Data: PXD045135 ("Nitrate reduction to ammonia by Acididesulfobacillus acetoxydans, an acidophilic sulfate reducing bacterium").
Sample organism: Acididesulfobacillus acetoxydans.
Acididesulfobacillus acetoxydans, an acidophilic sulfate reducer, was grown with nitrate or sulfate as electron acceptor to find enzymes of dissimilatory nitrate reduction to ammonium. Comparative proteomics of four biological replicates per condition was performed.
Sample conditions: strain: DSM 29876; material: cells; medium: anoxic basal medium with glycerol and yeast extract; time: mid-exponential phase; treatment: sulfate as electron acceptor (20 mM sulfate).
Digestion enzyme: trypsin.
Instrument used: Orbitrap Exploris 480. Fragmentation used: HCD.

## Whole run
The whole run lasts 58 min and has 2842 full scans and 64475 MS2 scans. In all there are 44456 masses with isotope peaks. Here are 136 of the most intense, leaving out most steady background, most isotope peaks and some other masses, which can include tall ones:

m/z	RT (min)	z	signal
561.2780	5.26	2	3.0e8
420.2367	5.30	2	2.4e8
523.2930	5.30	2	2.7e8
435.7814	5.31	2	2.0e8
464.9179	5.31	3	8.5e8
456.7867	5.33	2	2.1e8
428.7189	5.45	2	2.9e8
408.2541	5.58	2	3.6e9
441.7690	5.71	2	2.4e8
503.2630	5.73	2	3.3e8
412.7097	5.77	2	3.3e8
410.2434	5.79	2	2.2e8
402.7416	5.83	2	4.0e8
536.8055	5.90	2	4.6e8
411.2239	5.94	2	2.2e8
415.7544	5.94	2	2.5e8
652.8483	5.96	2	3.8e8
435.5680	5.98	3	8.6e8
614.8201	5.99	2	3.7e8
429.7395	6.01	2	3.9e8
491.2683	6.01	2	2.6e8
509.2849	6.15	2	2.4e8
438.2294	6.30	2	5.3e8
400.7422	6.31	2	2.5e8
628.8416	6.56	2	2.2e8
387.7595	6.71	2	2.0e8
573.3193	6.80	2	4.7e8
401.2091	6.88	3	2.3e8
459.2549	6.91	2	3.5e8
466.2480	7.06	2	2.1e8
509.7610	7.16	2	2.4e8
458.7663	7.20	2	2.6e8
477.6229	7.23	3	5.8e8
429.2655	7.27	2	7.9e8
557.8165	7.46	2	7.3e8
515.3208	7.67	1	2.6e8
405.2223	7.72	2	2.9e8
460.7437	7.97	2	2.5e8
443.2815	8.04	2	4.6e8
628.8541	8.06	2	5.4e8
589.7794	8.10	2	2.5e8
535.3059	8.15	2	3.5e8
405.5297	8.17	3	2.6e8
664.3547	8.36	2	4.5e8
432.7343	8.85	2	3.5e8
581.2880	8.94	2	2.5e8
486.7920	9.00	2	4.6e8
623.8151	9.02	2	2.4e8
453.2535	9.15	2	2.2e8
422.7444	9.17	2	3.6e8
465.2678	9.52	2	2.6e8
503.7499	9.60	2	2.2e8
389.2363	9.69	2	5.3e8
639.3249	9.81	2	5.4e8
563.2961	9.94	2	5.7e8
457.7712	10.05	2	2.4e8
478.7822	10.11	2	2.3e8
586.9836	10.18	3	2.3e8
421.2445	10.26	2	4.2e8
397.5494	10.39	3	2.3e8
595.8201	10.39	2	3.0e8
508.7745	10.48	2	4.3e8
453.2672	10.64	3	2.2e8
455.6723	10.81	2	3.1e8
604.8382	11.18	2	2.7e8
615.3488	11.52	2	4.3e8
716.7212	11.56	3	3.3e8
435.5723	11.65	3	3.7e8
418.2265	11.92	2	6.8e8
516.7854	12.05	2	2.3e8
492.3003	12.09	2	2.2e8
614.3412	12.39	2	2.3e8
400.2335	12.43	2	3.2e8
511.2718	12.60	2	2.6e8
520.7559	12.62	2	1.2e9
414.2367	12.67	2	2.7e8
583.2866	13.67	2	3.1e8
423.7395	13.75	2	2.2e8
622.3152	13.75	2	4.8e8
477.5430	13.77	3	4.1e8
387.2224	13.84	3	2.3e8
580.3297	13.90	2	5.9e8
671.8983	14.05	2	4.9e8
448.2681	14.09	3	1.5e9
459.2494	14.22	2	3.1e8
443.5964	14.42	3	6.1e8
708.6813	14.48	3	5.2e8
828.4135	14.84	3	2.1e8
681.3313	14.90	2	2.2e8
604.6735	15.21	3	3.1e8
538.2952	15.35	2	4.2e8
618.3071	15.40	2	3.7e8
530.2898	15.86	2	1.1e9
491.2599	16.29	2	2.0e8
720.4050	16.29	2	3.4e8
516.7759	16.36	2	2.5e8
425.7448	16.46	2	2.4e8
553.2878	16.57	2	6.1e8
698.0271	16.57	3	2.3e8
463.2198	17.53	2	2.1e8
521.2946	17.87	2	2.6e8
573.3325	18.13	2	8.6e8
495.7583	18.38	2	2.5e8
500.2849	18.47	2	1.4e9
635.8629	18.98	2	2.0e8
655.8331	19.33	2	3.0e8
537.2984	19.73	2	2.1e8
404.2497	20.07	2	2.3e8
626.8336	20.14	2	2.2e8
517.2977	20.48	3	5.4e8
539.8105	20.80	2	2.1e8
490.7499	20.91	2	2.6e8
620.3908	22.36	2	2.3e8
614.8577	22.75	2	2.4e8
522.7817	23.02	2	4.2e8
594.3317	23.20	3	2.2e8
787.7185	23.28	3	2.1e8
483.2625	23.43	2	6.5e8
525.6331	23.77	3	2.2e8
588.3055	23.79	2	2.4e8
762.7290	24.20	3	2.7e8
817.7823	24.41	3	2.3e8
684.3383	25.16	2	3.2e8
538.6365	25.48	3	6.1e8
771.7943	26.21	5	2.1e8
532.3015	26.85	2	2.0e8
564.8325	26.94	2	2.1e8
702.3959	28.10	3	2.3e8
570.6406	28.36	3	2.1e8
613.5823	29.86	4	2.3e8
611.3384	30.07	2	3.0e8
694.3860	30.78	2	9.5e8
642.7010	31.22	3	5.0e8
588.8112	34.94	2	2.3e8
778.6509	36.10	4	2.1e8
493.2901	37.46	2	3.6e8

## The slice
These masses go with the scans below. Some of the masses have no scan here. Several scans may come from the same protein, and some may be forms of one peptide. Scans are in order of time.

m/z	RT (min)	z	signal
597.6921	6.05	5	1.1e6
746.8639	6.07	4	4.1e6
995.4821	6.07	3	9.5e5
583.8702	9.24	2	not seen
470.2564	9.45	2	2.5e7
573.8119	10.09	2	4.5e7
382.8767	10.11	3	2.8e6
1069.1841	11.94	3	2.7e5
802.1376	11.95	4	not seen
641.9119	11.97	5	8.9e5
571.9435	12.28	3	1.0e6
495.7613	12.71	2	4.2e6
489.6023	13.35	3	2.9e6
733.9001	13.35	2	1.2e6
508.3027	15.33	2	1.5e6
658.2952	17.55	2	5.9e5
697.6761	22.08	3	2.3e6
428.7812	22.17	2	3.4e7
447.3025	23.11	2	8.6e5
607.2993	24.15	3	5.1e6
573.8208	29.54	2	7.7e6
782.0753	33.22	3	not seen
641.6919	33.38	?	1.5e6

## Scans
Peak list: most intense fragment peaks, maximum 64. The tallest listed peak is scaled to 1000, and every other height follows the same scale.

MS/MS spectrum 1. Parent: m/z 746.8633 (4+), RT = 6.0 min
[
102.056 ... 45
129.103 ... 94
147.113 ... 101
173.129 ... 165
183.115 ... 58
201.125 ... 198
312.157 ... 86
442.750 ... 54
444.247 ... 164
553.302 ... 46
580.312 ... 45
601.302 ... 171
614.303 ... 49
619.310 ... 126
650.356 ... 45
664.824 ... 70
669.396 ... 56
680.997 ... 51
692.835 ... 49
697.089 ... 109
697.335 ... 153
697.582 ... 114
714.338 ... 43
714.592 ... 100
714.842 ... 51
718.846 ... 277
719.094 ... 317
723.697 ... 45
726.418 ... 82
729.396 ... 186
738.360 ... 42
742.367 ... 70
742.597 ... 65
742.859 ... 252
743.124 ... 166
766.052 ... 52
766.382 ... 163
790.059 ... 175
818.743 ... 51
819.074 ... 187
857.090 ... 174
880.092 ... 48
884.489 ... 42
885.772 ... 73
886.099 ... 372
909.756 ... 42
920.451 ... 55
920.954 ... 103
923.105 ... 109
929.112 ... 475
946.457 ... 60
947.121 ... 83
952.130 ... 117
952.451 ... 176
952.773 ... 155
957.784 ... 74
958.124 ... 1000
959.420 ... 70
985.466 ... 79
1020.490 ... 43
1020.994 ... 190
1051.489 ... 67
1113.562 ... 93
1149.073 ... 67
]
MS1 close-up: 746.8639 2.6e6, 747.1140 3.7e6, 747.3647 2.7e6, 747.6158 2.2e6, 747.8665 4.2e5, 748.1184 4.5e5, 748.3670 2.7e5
Plausible peptides: {"ISESNSAAGKAEGSGRPAEDGESAGPKPAEK": 0.90}
Protein: PRC-barrel domain protein (DEACI_1394, A0A8S0XBC6)
What each peak is: 742.859 (b(16)-H2O 2+) | 201.125 (b(2)) | 173.129 (a(2)) | 444.247 (y(4)) | 920.954 (y(19) 2+ 13C) | 147.113 (y(1)) | 129.103 (y(1)-H2O) | 312.157 (b(3)-H2O) | 726.418 (y(7)) | 957.784 (y(30) 3+) | 885.772 (y(28) 3+) | 664.824 (b(15)-H2O 2+) | 742.367 (y(23) 3+) | 742.597 (parent-NH3 4+) | 183.115 (b(2)-H2O) | 669.396 (y(6)) | 920.451 (y(19) 2+) | 442.750 (y(9) 2+) | 766.052 (y(24) 3+) | 818.743 (y(26) 3+) | 880.092 (b(28) 3+) | 102.056 (Imm-E) | 1020.490 (y(21) 2+) | 884.489 (y(9))

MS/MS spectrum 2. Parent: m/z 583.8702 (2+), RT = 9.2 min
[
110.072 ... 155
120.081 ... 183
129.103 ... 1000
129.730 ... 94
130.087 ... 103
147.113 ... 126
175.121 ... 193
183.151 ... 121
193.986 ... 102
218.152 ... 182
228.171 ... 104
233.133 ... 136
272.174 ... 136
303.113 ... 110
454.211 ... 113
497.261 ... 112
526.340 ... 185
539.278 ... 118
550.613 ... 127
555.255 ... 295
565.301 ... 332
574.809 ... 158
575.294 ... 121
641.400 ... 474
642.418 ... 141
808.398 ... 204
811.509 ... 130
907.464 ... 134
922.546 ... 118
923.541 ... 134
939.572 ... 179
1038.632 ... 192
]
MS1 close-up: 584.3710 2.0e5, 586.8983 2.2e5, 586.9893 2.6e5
Plausible peptides: {"KVQAVPVQVAK": 0.99}
Protein: RCC1 domain-containing protein, alpha-tubulin suppressor (DEACI_2872, A0A8S0W970)
What each peak is: 129.103 (y(1)-H2O) | 641.400 (y(6)) | 1038.632 (y(10)) | 526.340 (b(5)) | 218.152 (y(2)) | 939.572 (y(9)) | 923.541 (y(9)-NH3 13C) | 811.509 (y(8)) | 147.113 (y(1)) | 922.546 (y(9)-NH3) | 228.171 (b(2)) | 130.087 (y(1)-NH3)

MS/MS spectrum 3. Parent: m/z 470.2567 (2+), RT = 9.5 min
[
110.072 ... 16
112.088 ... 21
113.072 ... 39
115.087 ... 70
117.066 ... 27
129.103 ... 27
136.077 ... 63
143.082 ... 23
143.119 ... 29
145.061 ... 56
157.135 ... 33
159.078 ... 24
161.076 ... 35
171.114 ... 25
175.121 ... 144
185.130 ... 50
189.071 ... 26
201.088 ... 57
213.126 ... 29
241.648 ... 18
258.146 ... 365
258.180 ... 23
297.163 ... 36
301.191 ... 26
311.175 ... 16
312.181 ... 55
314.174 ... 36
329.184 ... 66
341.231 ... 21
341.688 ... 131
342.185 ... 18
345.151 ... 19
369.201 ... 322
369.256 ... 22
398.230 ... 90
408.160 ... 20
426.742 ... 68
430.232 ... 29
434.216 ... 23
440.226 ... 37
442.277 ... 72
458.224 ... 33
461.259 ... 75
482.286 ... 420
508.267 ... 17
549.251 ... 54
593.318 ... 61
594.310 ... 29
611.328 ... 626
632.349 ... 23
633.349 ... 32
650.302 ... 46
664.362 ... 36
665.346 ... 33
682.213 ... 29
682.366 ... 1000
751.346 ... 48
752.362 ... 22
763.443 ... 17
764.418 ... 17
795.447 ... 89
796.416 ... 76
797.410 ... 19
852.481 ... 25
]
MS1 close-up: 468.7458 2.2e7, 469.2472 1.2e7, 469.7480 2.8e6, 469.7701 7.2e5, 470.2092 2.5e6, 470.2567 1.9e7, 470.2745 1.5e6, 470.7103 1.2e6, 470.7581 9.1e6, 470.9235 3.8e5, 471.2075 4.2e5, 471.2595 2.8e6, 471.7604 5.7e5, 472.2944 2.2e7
Plausible peptides: {"SGLAEIGHR": 0.99}
Protein: L-lactate oxidase (DEACI_0320, A0A8S0VVK2)
What each peak is: 682.366 (y(6)) | 611.328 (y(5)) | 482.286 (y(4)) | 258.146 (b(3)) | 369.201 (y(3)) | 175.121 (y(1)) | 341.688 (y(6) 2+) | 398.230 (y(7) 2+) | 795.447 (y(7)) | 426.742 (y(8) 2+) | 329.184 (b(4)) | 593.318 (y(5)-H2O) | 201.088 (int. AE) | 145.061 (b(2)) | 312.181 (y(2)) | 185.130 (int. LA) | 664.362 (y(6)-H2O) | 314.174 (int. LAE) | 297.163 (y(5)-H2O 2+) | 157.135 (int. LA-CO) | 458.224 (b(5)) | 665.346 (y(6)-NH3) | 143.119 (int. GL-CO) | 594.310 (y(5)-NH3) | 430.232 (a(5)) | 117.066 (a(2)) | 301.191 (a(4)) | 171.114 (int. GL) | 852.481 (y(8)) | 112.088 (Imm-R-NH3) | 241.648 (y(4) 2+) | 311.175 (b(4)-H2O) | 110.072 (Imm-H)

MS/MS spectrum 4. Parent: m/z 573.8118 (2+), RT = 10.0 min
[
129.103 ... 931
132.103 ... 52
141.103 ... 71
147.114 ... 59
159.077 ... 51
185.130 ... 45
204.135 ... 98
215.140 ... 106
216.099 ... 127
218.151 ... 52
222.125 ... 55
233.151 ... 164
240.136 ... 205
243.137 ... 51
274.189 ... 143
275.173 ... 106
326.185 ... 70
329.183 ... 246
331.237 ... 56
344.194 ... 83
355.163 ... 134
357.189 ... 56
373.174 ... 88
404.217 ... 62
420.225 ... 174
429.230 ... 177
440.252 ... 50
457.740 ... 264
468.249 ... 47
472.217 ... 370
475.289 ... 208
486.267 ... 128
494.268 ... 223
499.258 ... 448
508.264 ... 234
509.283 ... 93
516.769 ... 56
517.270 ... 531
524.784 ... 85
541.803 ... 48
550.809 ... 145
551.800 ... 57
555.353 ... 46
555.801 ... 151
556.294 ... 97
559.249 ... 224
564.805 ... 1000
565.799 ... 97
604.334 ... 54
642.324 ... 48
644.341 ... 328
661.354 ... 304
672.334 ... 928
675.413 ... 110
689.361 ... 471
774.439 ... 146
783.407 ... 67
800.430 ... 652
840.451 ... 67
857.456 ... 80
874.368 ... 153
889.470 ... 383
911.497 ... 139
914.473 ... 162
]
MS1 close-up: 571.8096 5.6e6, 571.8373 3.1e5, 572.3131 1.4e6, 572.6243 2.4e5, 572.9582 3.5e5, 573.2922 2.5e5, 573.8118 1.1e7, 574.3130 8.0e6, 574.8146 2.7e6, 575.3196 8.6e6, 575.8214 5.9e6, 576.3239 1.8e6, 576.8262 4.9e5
Plausible peptides: {"RAEDSLKGGTL": 0.99}
Protein: Small acid-soluble spore protein, alpha/beta-type, conserved site (DEACI_1939, A0A8S0Y2W3)
What each peak is: 564.805 (parent-H2O 2+) | 672.334 (b(6)) | 800.430 (b(7)) | 499.258 (b(10)-H2O 2+) | 472.217 (b(4)) | 644.341 (a(6)) | 457.740 (b(9) 2+) | 329.183 (y(4)-H2O) | 508.264 (b(10) 2+) | 559.249 (b(5)) | 475.289 (y(5)) | 429.230 (b(8) 2+) | 420.225 (b(8)-H2O 2+) | 233.151 (y(2)) | 914.473 (b(9)) | 216.099 (int. GGT) | 675.413 (y(7)) | 215.140 (y(2)-H2O) | 344.194 (int. KGGT) | 857.456 (b(8)) | 783.407 (b(7)-NH3) | 357.189 (b(3)) | 132.103 (y(1)) | 159.077 (int. GT)

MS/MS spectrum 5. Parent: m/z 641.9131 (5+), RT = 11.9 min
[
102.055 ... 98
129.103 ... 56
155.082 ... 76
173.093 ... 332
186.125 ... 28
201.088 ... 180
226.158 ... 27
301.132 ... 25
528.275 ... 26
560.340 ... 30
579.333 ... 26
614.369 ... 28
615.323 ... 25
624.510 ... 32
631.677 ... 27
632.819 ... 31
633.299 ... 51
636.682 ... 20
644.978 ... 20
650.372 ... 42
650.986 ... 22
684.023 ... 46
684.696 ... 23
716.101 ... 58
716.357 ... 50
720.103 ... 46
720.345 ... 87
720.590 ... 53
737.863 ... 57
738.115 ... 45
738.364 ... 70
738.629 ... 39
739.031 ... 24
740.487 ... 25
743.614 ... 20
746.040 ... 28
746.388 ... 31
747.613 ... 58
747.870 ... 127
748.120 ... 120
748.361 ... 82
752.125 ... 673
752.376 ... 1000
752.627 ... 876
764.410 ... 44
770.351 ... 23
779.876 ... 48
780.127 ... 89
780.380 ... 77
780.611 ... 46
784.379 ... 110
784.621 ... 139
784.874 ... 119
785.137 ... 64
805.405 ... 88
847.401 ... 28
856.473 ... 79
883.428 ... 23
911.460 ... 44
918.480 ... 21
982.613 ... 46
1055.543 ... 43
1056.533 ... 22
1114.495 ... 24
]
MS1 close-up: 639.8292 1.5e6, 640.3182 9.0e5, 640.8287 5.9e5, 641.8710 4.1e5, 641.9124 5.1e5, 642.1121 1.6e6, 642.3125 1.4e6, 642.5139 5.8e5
Plausible peptides: {"AEGSGRPAEDGESAGPKPAEKESGFNAFERK": 0.90}
Protein: PRC-barrel domain protein (DEACI_1394, A0A8S0XBC6)
What each peak is: 173.093 (a(2)) | 201.088 (b(2)) | 747.870 (y(13)-H2O 2+) | 784.379 (y(22) 3+) | 102.055 (Imm-E) | 805.405 (y(14) 2+) | 748.361 (y(13)-NH3 2+) | 129.103 (y(1)-H2O) | 684.023 (y(19) 3+) | 764.410 (y(6)) | 911.460 (y(7)) | 1055.543 (y(9)) | 650.372 (y(5)) | 746.388 (y(6)-H2O) | 847.401 (b(18) 2+) | 746.040 (y(21) 3+) | 528.275 (y(9) 2+) | 579.333 (y(4)) | 883.428 (y(25) 3+)

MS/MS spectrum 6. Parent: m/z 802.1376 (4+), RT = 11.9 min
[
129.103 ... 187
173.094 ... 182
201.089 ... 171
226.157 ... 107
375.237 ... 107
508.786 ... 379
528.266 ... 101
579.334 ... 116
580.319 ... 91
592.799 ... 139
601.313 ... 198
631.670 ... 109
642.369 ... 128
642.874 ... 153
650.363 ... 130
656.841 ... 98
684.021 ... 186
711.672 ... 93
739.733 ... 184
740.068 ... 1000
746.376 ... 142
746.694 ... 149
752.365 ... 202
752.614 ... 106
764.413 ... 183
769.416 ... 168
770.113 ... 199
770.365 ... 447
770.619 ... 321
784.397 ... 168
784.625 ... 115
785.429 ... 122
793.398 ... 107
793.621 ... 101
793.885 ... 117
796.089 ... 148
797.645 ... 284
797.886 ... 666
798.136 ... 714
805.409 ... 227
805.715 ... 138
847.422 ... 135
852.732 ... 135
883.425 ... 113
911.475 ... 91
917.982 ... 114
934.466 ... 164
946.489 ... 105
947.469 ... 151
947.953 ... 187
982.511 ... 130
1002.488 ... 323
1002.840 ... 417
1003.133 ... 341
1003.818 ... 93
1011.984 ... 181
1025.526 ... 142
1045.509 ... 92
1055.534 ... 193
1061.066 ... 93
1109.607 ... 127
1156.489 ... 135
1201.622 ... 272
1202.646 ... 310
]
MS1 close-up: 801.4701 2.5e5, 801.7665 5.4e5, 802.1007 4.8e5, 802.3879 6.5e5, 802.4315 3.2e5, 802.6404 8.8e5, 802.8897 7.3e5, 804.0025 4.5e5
Same neutral mass as scan 5, at another charge and at about the same time. Shared peaks include that scan's y(6), y(7), y(9), y(9) 2+, y(14) 2+, y(19) 3+, y(22) 3+ and y(25) 3+.
Plausible peptides: {"AEGSGRPAEDGESAGPKPAEKESGFNAFERK": 0.99}
Protein: PRC-barrel domain protein (DEACI_1394, A0A8S0XBC6)
What each peak is: 798.136 (parent-NH3 4+ 13C) | 797.886 (parent-NH3 4+) | 1002.488 (y(29) 3+) | 797.645 (parent-H2O 4+) | 805.409 (y(14) 2+) | 1055.534 (y(9)) | 129.103 (y(1)-H2O) | 684.021 (y(19) 3+) | 764.413 (y(6)) | 173.094 (a(2)) | 201.089 (b(2)) | 784.397 (y(22) 3+) | 746.694 (b(23) 3+) | 1025.526 (y(19) 2+) | 592.799 (y(10) 2+) | 1156.489 (b(12)) | 852.732 (b(26) 3+) | 650.363 (y(5)) | 579.334 (y(4)) | 917.982 (y(16) 2+) | 883.425 (y(25) 3+) | 946.489 (y(17) 2+) | 528.266 (y(9) 2+) | 656.841 (y(11) 2+) | 1045.509 (y(30) 3+) | 911.475 (y(7))

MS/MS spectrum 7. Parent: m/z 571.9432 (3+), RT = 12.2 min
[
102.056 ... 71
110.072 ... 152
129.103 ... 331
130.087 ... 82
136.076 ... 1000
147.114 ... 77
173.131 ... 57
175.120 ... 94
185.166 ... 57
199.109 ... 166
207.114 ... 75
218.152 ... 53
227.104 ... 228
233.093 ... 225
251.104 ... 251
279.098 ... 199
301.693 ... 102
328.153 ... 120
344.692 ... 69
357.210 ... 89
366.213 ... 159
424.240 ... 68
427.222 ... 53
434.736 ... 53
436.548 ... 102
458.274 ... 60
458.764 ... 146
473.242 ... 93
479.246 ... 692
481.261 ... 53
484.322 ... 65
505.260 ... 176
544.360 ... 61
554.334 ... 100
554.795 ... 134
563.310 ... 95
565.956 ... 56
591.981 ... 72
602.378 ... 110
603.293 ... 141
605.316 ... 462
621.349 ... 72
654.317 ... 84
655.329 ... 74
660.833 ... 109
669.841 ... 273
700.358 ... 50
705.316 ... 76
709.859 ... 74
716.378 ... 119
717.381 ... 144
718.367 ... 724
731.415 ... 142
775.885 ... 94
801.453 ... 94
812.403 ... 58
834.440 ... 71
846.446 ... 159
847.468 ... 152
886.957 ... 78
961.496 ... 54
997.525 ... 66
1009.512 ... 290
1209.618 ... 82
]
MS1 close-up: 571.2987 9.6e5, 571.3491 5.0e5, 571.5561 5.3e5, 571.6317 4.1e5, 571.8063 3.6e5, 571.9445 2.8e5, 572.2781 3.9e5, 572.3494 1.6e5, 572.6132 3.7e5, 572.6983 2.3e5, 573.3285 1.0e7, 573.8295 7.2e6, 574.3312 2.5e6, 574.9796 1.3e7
Plausible peptides: {"YDPETVYDEGKNRK": 0.99}
Protein: 6-phosphofructokinase/Triose-phosphate isomerase (DEACI_0068, A0A8S0W5E3)
What each peak is: 136.076 (Imm-Y) | 718.367 (y(12) 2+) | 479.246 (y(12) 3+) | 605.316 (y(10) 2+) | 129.103 (y(1)-H2O) | 1009.512 (y(8)) | 669.841 (y(11) 2+) | 251.104 (a(2)) | 227.104 (int. PE) | 279.098 (b(2)) | 505.260 (y(8) 2+) | 199.109 (int. PE-CO) | 846.446 (y(7)) | 366.213 (y(6) 2+) | 731.415 (y(6)) | 554.795 (y(9) 2+) | 328.153 (int. PET) | 602.378 (y(5)) | 660.833 (y(11)-H2O 2+) | 301.693 (y(5) 2+) | 775.885 (y(13) 2+) | 357.210 (y(6)-H2O 2+) | 130.087 (y(1)-NH3) | 1209.618 (y(10)) | 147.114 (y(1)) | 705.316 (b(6)) | 709.859 (y(12)-NH3 2+) | 102.056 (Imm-E) | 427.222 (int. PETV)

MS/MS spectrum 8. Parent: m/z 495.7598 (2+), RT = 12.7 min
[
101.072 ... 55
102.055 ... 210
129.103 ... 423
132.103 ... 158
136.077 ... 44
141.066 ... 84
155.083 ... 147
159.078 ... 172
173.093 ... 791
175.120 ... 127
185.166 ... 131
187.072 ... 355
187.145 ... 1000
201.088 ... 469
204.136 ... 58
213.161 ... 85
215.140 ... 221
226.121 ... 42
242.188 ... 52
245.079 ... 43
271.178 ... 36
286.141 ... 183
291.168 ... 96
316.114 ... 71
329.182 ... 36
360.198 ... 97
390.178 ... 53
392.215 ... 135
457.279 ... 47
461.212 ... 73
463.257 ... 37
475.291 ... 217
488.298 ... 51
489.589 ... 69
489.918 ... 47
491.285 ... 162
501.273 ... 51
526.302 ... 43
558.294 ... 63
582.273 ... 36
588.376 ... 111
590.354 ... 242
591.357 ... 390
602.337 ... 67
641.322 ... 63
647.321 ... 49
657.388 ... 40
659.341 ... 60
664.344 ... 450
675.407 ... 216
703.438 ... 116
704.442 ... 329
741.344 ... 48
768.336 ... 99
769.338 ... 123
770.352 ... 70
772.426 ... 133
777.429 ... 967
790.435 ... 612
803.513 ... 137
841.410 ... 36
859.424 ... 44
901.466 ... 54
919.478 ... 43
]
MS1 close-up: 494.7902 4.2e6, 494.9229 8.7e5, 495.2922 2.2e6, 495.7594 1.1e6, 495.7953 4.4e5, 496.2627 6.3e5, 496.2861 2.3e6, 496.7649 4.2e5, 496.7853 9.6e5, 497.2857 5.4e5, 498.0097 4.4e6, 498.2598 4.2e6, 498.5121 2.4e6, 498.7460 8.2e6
Against scan 4, this peptide measures about 156.10 Da lighter. The peaks in common include that scan's y(1), y(5) and y(7). Shifted by that mass: that scan's b(3) to 201.088 (b(2) here), b(4) to 316.114 (b(3) here).
Plausible peptides: {"AEDSLKGGTL": 0.99}
Protein: Small acid-soluble spore protein, alpha/beta-type, conserved site (DEACI_1939, A0A8S0Y2W3)
What each peak is: 173.093 (a(2)) | 790.435 (y(8)) | 201.088 (b(2)) | 215.140 (y(2)-H2O) | 475.291 (y(5)) | 675.407 (y(7)) | 102.055 (Imm-E) | 132.103 (y(1)) | 772.426 (y(8)-H2O) | 588.376 (y(6)) | 316.114 (b(3)) | 901.466 (y(9)-H2O) | 741.344 (b(8)-NH3) | 457.279 (y(5)-H2O) | 859.424 (b(9)) | 919.478 (y(9)) | 841.410 (b(9)-H2O) | 329.182 (y(4)-H2O)
Another precursor seems to contribute: GEVIVVTSGK (2+, m/z 494.79): 187.072 (b(2)) | 204.136 (y(2)) | 286.141 (b(3)) | 291.168 (y(3)) | 392.215 (y(4)) | 491.285 (y(5)) | 590.354 (y(6)) | 703.438 (y(7))

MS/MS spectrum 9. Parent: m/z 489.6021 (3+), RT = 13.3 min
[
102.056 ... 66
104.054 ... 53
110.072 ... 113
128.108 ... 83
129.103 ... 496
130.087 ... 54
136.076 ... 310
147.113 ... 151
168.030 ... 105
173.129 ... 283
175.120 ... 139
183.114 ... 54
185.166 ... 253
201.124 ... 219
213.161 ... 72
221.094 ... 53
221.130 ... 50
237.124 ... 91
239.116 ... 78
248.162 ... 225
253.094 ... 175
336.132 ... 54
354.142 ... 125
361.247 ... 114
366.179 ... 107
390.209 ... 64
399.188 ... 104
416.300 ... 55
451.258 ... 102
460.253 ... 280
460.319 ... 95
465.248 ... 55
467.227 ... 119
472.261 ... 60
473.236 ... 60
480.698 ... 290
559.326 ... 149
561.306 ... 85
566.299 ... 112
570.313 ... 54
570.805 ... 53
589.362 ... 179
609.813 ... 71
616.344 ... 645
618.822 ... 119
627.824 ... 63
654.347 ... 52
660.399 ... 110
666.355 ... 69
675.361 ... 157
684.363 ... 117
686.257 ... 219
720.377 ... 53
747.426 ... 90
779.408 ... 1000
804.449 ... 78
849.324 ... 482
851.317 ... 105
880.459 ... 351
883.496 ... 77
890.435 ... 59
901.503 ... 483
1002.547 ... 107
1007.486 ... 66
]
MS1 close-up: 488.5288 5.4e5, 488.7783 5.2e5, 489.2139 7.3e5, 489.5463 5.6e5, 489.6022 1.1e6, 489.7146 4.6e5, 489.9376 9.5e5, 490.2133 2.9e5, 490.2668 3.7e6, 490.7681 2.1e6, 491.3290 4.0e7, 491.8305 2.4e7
Plausible peptides: {"VLDHTPGSAEVLTK": 0.99}
Protein: L-lactate oxidase (DEACI_0320, A0A8S0VVK2)
What each peak is: 129.103 (y(1)-H2O) | 901.503 (y(9)) | 185.166 (a(2)) | 248.162 (y(2)) | 589.362 (y(5)) | 675.361 (y(13)-H2O 2+) | 147.113 (y(1)) | 354.142 (int. DHT) | 467.227 (int. LDHT) | 618.822 (y(12)-H2O 2+) | 684.363 (y(13) 2+) | 361.247 (y(3)) | 110.072 (Imm-H) | 566.299 (b(5)) | 660.399 (y(6)) | 366.179 (int. LDH) | 1002.547 (y(10)) | 451.258 (y(9) 2+) | 460.319 (y(4)) | 747.426 (y(7)) | 561.306 (y(11)-H2O 2+) | 804.449 (y(8)) | 883.496 (y(9)-H2O) | 213.161 (b(2)) | 1007.486 (b(10)) | 102.056 (Imm-E) | 627.824 (y(12) 2+) | 465.248 (b(4)) | 570.313 (y(11) 2+) | 336.132 (int. DHT-H2O) | 130.087 (y(1)-NH3) | 720.377 (b(7))
Another precursor seems to contribute: VTYGVGVER (2+, m/z 490.27): 175.120 (y(1)) | 201.124 (b(2)) | 460.253 (y(4)) | 559.326 (y(5)) | 616.344 (y(6)) | 779.408 (y(7)) | 880.459 (y(8))

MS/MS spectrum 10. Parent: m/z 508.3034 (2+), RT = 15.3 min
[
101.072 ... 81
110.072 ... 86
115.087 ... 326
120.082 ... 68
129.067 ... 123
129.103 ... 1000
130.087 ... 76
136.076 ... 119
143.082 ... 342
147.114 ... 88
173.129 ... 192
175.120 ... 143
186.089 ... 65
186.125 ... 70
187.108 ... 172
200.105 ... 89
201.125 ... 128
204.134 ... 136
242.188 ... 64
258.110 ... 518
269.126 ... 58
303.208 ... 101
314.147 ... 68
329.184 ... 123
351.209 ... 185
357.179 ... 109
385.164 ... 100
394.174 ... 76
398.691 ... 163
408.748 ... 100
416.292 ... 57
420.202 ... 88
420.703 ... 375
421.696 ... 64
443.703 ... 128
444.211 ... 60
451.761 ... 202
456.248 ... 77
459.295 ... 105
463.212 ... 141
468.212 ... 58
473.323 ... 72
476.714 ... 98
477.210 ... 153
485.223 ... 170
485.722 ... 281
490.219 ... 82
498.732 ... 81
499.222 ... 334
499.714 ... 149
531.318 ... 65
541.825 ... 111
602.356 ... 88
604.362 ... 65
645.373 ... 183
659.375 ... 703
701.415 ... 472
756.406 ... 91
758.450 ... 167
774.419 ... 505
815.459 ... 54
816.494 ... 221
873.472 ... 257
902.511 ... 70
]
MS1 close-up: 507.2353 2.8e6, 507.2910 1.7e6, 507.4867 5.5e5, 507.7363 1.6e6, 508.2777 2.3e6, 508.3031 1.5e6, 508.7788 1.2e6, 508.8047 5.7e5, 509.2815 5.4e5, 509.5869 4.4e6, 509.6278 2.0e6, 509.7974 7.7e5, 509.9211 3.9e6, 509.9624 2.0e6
Plausible peptides: {"LKEWGLAAK": 0.90}
Protein: B12-binding domain protein (DEACI_1029, A0A8S0XAT8)
What each peak is: 129.103 (y(1)-H2O) | 774.419 (y(7)) | 451.761 (y(8) 2+) | 645.373 (y(6)) | 201.125 (y(2)-NH3) | 459.295 (y(5)) | 756.406 (y(7)-H2O) | 147.114 (y(1)) | 130.087 (y(1)-NH3) | 902.511 (y(8)) | 242.188 (b(2))
Another precursor seems to contribute: AADVGADLVGK (2+, m/z 508.28): 143.082 (b(2)) | 204.134 (y(2)) | 258.110 (b(3)) | 357.179 (b(4)) | 416.292 (y(4)) | 531.318 (y(5)) | 602.356 (y(6)) | 659.375 (y(7)) | 758.450 (y(8)) | 873.472 (y(9))

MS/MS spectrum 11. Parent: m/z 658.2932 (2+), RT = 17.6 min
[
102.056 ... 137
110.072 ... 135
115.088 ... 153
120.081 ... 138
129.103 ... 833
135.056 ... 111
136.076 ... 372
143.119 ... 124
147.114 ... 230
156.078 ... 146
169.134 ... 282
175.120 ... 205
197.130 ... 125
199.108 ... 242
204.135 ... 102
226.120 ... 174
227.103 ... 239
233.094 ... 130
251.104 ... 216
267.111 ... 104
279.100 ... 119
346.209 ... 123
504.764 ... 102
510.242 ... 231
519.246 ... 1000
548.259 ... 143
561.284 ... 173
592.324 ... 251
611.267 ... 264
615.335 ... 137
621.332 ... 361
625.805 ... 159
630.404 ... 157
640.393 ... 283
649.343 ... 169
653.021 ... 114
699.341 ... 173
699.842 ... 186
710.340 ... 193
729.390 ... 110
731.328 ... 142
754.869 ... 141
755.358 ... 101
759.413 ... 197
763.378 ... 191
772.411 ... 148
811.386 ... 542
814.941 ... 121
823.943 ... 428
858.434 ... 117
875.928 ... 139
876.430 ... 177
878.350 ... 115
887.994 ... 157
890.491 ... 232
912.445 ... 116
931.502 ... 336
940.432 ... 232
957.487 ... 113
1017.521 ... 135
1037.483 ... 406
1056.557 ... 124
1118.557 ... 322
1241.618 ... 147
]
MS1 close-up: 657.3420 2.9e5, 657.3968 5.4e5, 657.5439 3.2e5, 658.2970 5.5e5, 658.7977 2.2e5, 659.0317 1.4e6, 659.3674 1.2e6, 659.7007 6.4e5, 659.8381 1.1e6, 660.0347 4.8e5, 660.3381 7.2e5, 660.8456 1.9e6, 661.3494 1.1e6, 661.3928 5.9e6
Compared with scan 7, the neutral mass is about 398.24 Da lighter. The peaks in common include that scan's b(2) and y(1). Shifted by that mass, divided by the ion's charge: that scan's y(5) to 204.135 (y(2) here), y(8) to 611.267 (y(5) here), y(10) to 811.386 (y(7) here), y(12) 2+ to 519.246 (y(9) 2+ here).
Plausible peptides: {"YDPETVYDEGK": 0.99}
Protein: 6-phosphofructokinase/Triose-phosphate isomerase (DEACI_0068, A0A8S0W5E3)
What each peak is: 519.246 (y(9) 2+) | 129.103 (y(1)-H2O) | 811.386 (y(7)) | 1037.483 (y(9)) | 136.076 (Imm-Y) | 611.267 (y(5)) | 940.432 (y(8)) | 510.242 (y(9)-H2O 2+) | 147.114 (y(1)) | 251.104 (a(2)) | 710.340 (y(6)) | 102.056 (Imm-E) | 279.100 (b(2)) | 204.135 (y(2))

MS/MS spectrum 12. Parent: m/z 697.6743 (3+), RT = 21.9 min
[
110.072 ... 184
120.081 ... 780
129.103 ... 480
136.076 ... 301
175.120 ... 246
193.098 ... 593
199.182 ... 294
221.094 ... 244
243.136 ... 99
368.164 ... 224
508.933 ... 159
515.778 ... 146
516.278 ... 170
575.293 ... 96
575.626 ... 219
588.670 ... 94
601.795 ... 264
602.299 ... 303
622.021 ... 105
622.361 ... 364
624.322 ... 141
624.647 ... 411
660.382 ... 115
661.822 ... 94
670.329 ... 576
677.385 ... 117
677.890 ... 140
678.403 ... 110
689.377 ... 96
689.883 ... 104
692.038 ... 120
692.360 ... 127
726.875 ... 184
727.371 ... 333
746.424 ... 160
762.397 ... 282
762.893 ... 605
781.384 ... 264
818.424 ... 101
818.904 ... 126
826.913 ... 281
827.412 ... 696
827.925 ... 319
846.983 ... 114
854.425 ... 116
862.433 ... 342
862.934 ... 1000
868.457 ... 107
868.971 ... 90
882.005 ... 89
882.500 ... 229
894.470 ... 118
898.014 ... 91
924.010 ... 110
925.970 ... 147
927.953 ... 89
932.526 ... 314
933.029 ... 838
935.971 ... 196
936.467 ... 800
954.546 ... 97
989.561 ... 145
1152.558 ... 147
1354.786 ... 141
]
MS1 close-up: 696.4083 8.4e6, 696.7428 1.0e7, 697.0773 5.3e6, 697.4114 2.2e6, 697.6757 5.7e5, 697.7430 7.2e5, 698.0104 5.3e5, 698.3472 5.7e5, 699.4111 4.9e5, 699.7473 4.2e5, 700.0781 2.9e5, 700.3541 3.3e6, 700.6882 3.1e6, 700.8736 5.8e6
Plausible peptides: {"GYFAEALHGDLSQQQRDR": 0.99}
Protein: ATP-dependent RNA helicase CshA (DEACI_0370, A0A8S0Y3W4)
What each peak is: 120.081 (Imm-F) | 193.098 (a(2)) | 670.329 (y(11) 2+) | 862.433 (y(15) 2+) | 136.076 (Imm-Y) | 762.397 (y(13) 2+) | 826.913 (y(14) 2+) | 175.120 (y(1)) | 221.094 (b(2)) | 368.164 (b(3)) | 935.971 (y(16) 2+) | 726.875 (y(12) 2+) | 110.072 (Imm-H) | 516.278 (y(8) 2+ 13C) | 515.778 (y(8) 2+) | 575.293 (y(15) 3+) | 661.822 (y(11)-NH3 2+)

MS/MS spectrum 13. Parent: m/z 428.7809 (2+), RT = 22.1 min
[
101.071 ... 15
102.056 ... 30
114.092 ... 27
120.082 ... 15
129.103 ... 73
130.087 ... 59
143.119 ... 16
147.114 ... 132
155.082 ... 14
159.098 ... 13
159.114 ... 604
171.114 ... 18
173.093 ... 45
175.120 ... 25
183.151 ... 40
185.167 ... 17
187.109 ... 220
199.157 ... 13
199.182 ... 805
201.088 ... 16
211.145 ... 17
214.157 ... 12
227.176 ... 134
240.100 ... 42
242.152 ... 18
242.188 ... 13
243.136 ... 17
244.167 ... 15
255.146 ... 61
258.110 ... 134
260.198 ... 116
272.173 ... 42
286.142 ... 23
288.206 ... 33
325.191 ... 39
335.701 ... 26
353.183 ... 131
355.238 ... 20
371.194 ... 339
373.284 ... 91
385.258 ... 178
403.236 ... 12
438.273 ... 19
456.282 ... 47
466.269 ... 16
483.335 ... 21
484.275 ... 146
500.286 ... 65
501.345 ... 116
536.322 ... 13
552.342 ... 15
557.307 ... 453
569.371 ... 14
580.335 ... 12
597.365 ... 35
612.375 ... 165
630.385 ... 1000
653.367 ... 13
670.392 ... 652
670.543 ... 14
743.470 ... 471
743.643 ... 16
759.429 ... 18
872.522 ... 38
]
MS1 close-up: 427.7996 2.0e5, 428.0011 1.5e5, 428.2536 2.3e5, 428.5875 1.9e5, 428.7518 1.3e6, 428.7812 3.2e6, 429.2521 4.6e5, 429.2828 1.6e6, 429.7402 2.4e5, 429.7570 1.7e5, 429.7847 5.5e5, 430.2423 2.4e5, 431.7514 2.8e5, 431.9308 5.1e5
Plausible peptides: {"LIEQLIK": 0.99}
Protein: ATP-dependent RNA helicase CshA (DEACI_0370, A0A8S0Y3W4)
What each peak is: 630.385 (y(5)) | 199.182 (a(2)) | 743.470 (y(6)) | 371.194 (int. IEQ) | 612.375 (y(5)-H2O) | 484.275 (b(4)) | 227.176 (b(2)) | 258.110 (int. EQ) | 147.114 (y(1)) | 353.183 (int. IEQ-H2O) | 260.198 (y(2)) | 501.345 (y(4)) | 373.284 (y(3)) | 129.103 (y(1)-H2O) | 130.087 (y(1)-NH3) | 456.282 (a(4)) | 240.100 (int. EQ-H2O) | 597.365 (b(5)) | 102.056 (Imm-E) | 483.335 (y(4)-H2O) | 355.238 (int. QLI) | 242.152 (int. QL) | 243.136 (int. IE) | 466.269 (b(4)-H2O) | 101.071 (Imm-Q) | 569.371 (a(5)) | 242.188 (y(2)-H2O) | 214.157 (int. QL-CO) | 580.335 (b(5)-NH3)

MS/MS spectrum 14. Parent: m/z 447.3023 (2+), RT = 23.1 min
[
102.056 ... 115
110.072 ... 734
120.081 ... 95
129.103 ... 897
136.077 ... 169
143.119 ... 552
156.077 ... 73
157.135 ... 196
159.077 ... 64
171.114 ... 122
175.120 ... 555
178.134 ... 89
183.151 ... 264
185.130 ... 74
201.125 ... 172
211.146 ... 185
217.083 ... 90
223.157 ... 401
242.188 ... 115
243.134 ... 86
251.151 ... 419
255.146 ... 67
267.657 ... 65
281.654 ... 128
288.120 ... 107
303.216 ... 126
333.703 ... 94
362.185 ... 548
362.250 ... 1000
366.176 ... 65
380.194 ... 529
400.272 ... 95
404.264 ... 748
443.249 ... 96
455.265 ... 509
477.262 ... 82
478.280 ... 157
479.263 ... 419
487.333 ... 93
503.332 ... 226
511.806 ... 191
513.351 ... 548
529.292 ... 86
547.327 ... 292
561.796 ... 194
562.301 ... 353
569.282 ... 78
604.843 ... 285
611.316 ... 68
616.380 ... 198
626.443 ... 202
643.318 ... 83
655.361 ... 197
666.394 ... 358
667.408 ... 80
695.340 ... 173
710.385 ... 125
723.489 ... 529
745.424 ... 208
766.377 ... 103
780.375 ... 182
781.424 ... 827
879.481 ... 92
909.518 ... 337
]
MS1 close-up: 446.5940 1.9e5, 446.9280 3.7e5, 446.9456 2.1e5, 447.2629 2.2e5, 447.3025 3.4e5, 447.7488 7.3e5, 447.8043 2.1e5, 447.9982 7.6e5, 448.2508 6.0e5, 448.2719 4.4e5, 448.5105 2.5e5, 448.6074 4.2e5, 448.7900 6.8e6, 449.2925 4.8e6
Plausible peptides: {"GIPIIKPR": 0.98}
Protein: L-lactate oxidase (DEACI_0320, A0A8S0VVK2)
What each peak is: 362.250 (y(6) 2+) | 175.120 (y(1)) | 143.119 (a(2)) | 513.351 (y(4)) | 723.489 (y(6)) | 626.443 (y(5)) | 171.114 (b(2)) | 400.272 (y(3)) | 255.146 (y(2)-NH3)

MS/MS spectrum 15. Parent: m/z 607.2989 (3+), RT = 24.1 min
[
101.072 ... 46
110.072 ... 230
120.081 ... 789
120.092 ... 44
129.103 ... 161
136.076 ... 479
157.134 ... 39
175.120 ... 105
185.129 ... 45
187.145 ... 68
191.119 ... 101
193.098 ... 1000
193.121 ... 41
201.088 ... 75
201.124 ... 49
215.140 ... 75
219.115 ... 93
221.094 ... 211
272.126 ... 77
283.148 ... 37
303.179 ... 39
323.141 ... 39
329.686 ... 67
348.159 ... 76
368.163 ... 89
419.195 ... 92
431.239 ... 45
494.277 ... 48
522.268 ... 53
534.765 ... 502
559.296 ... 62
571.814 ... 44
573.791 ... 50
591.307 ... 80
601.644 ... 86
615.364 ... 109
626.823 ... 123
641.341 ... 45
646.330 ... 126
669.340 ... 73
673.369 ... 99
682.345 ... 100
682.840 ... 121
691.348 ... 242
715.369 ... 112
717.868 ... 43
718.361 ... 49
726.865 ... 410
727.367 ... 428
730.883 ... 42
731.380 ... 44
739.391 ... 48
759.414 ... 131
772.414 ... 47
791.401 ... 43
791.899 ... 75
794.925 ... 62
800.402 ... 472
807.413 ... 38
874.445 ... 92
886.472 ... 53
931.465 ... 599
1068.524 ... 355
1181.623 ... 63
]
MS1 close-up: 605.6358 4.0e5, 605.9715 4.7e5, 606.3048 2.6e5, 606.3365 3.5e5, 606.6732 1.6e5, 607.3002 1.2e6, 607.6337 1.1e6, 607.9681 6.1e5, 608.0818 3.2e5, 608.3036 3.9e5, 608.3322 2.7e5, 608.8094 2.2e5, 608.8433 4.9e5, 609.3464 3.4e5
Relative to scan 12, the neutral mass is about 271.13 Da lighter. Shared peaks include scan 12's b(2), b(3) and y(1). Shifted by that mass, divided by the ion's charge: that scan's y(11) 2+ to 534.765 (y(9) 2+ here), y(12) 2+ to 591.307 (y(10) 2+ here), y(13) 2+ to 626.823 (y(11) 2+ here), y(14) 2+ to 691.348 (y(12) 2+ here), y(15) 2+ to 726.865 (y(13) 2+ here).
Plausible peptides: {"GYFAEALHGDLSQQQR": 0.99}
Protein: ATP-dependent RNA helicase CshA (DEACI_0370, A0A8S0Y3W4)
What each peak is: 193.098 (a(2)) | 120.081 (Imm-F) | 931.465 (y(8)) | 534.765 (y(9) 2+) | 136.076 (Imm-Y) | 800.402 (y(14) 2+) | 727.367 (y(13) 2+ 13C) | 726.865 (y(13) 2+) | 1068.524 (y(9)) | 691.348 (y(12) 2+) | 110.072 (Imm-H) | 221.094 (b(2)) | 759.414 (y(6)) | 646.330 (y(5)) | 626.823 (y(11) 2+) | 682.840 (y(12)-NH3 2+) | 175.120 (y(1)) | 191.119 (int. FA-CO) | 682.345 (y(12)-H2O 2+) | 219.115 (int. FA) | 874.445 (y(7)) | 419.195 (int. FAEA) | 368.163 (b(3)) | 591.307 (y(10) 2+) | 272.126 (int. AEA) | 348.159 (int. FAE) | 201.088 (int. AE) | 791.899 (y(14)-H2O 2+ 13C) | 559.296 (y(4)) | 718.361 (y(13)-NH3 2+) | 201.124 (int. LS) | 101.072 (Imm-Q) | 185.129 (int. AL) | 431.239 (y(3)) | 717.868 (y(13)-H2O 2+) | 791.401 (y(14)-H2O 2+) | 157.134 (int. AL-CO) | 303.179 (y(2))

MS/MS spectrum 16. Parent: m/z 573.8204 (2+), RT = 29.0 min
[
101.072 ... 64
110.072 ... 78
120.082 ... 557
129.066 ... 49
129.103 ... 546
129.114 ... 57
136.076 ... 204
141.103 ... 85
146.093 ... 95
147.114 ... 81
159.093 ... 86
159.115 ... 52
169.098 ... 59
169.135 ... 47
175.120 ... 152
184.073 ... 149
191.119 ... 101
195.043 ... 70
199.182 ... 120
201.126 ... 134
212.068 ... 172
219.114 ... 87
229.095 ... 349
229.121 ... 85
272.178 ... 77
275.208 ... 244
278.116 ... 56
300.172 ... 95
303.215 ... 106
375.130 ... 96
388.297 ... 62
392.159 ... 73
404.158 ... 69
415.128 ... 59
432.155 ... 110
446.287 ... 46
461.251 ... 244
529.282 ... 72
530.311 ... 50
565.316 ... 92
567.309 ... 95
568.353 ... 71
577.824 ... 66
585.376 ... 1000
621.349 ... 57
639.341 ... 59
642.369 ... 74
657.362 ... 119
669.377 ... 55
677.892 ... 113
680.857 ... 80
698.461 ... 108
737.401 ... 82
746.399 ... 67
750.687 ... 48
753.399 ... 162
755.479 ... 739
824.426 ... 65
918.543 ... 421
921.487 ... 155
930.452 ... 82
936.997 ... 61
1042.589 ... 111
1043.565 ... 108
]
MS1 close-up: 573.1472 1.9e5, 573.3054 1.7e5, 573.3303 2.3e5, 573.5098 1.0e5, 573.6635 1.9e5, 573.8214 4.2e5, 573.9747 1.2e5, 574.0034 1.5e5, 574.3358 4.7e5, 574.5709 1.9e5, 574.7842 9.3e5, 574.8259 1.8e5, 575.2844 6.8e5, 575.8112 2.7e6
Plausible peptides: {"NNYGLPSLLR": 0.99}
Protein: UPF0272 protein DICTH 1434 (DEACI_2547, A0A8S0XXN3)
What each peak is: 585.376 (y(5)) | 755.479 (y(7)) | 918.543 (y(8)) | 229.095 (b(2)) | 136.076 (Imm-Y) | 212.068 (b(2)-NH3) | 175.120 (y(1)) | 432.155 (b(4)-NH3) | 698.461 (y(6)) | 375.130 (b(3)-NH3) | 392.159 (b(3)) | 568.353 (y(5)-NH3) | 129.114 (Imm-R)

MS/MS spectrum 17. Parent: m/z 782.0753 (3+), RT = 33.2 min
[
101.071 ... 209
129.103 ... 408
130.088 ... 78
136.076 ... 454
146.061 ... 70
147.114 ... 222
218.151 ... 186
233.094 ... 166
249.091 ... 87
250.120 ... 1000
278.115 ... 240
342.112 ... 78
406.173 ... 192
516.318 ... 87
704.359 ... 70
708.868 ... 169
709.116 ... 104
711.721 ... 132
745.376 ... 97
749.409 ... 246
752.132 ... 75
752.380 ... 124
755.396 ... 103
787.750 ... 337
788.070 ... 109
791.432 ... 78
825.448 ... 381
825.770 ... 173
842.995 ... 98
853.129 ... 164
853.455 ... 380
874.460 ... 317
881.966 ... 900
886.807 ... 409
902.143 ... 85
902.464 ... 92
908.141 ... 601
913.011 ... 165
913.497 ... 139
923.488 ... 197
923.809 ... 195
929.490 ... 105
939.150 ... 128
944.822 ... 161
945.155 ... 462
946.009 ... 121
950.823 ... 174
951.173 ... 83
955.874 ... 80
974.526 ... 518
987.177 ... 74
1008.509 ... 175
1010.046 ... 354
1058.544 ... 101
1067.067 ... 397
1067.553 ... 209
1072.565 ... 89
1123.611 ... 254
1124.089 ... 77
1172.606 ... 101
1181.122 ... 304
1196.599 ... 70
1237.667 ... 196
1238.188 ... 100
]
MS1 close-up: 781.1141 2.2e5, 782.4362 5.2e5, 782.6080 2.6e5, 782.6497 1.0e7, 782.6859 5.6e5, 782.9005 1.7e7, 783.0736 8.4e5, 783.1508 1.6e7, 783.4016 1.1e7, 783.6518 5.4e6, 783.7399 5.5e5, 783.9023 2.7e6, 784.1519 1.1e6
Plausible peptides: {"KQASNLETAIADAEQRGDNALK with an M+1 precursor": 0.55}
What each peak is: 129.103 (y(1)-H2O) | 147.114 (y(1)) | 101.071 (Imm-Q) | 1008.509 (y(19) 2+) | 130.088 (y(1)-NH3)

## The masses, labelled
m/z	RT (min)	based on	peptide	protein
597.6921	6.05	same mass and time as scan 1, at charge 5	ISESNSAAGKAEGSGRPAEDGESAGPKPAEK	PRC-barrel domain protein (A0A8S0XBC6)
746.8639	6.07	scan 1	ISESNSAAGKAEGSGRPAEDGESAGPKPAEK	PRC-barrel domain protein (A0A8S0XBC6)
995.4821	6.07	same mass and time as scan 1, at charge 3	ISESNSAAGKAEGSGRPAEDGESAGPKPAEK	PRC-barrel domain protein (A0A8S0XBC6)
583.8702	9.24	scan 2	KVQAVPVQVAK	RCC1 domain-containing protein, alpha-tubulin suppressor (A0A8S0W970)
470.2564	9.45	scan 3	SGLAEIGHR	L-lactate oxidase (A0A8S0VVK2)
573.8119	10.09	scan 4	RAEDSLKGGTL	Small acid-soluble spore protein, alpha/beta-type, conserved site (A0A8S0Y2W3)
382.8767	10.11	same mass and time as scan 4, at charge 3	RAEDSLKGGTL	Small acid-soluble spore protein, alpha/beta-type, conserved site (A0A8S0Y2W3)
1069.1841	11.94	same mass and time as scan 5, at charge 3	AEGSGRPAEDGESAGPKPAEKESGFNAFERK	PRC-barrel domain protein (A0A8S0XBC6)
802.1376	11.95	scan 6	AEGSGRPAEDGESAGPKPAEKESGFNAFERK	PRC-barrel domain protein (A0A8S0XBC6)
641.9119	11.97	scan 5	AEGSGRPAEDGESAGPKPAEKESGFNAFERK	PRC-barrel domain protein (A0A8S0XBC6)
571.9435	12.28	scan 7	YDPETVYDEGKNRK	6-phosphofructokinase/Triose-phosphate isomerase (A0A8S0W5E3)
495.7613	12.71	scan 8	AEDSLKGGTL	Small acid-soluble spore protein, alpha/beta-type, conserved site (A0A8S0Y2W3)
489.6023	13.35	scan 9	VLDHTPGSAEVLTK	L-lactate oxidase (A0A8S0VVK2)
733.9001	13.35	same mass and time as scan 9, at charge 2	VLDHTPGSAEVLTK	L-lactate oxidase (A0A8S0VVK2)
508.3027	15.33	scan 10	LKEWGLAAK	B12-binding domain protein (A0A8S0XAT8)
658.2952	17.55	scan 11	YDPETVYDEGK	6-phosphofructokinase/Triose-phosphate isomerase (A0A8S0W5E3)
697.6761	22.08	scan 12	GYFAEALHGDLSQQQRDR	ATP-dependent RNA helicase CshA (A0A8S0Y3W4)
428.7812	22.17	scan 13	LIEQLIK	ATP-dependent RNA helicase CshA (A0A8S0Y3W4)
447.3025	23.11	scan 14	GIPIIKPR	L-lactate oxidase (A0A8S0VVK2)
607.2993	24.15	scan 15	GYFAEALHGDLSQQQR	ATP-dependent RNA helicase CshA (A0A8S0Y3W4)
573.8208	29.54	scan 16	NNYGLPSLLR	UPF0272 protein DICTH 1434 (A0A8S0XXN3)
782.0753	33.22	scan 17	KQASNLETAIADAEQRGDNALK with an M+1 precursor (uncertain)	-
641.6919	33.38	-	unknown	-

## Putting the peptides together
- Scans 1, 5 and 6: 2 peptides of PRC-barrel domain protein (DEACI_1394, A0A8S0XBC6). These scans cover residues 162-202 of its 253 residues.
- Scans 3, 9 and 14: 3 peptides of L-lactate oxidase (DEACI_0320, A0A8S0VVK2). These scans cover residues 134-142, 146-153 and 242-255 of its 348 residues.
- Scans 4 and 8: 2 peptides of Small acid-soluble spore protein, alpha/beta-type, conserved site (DEACI_1939, A0A8S0Y2W3). These scans cover residues 65-75 of its 75 residues.
- Scans 7 and 11: 2 peptides of 6-phosphofructokinase/Triose-phosphate isomerase (DEACI_0068, A0A8S0W5E3). These scans cover residues 234-247 of its 413 residues.
- Scans 12, 13 and 15: 3 peptides of ATP-dependent RNA helicase CshA (DEACI_0370, A0A8S0Y3W4). These scans cover residues 270-287 and 360-366 of its 531 residues.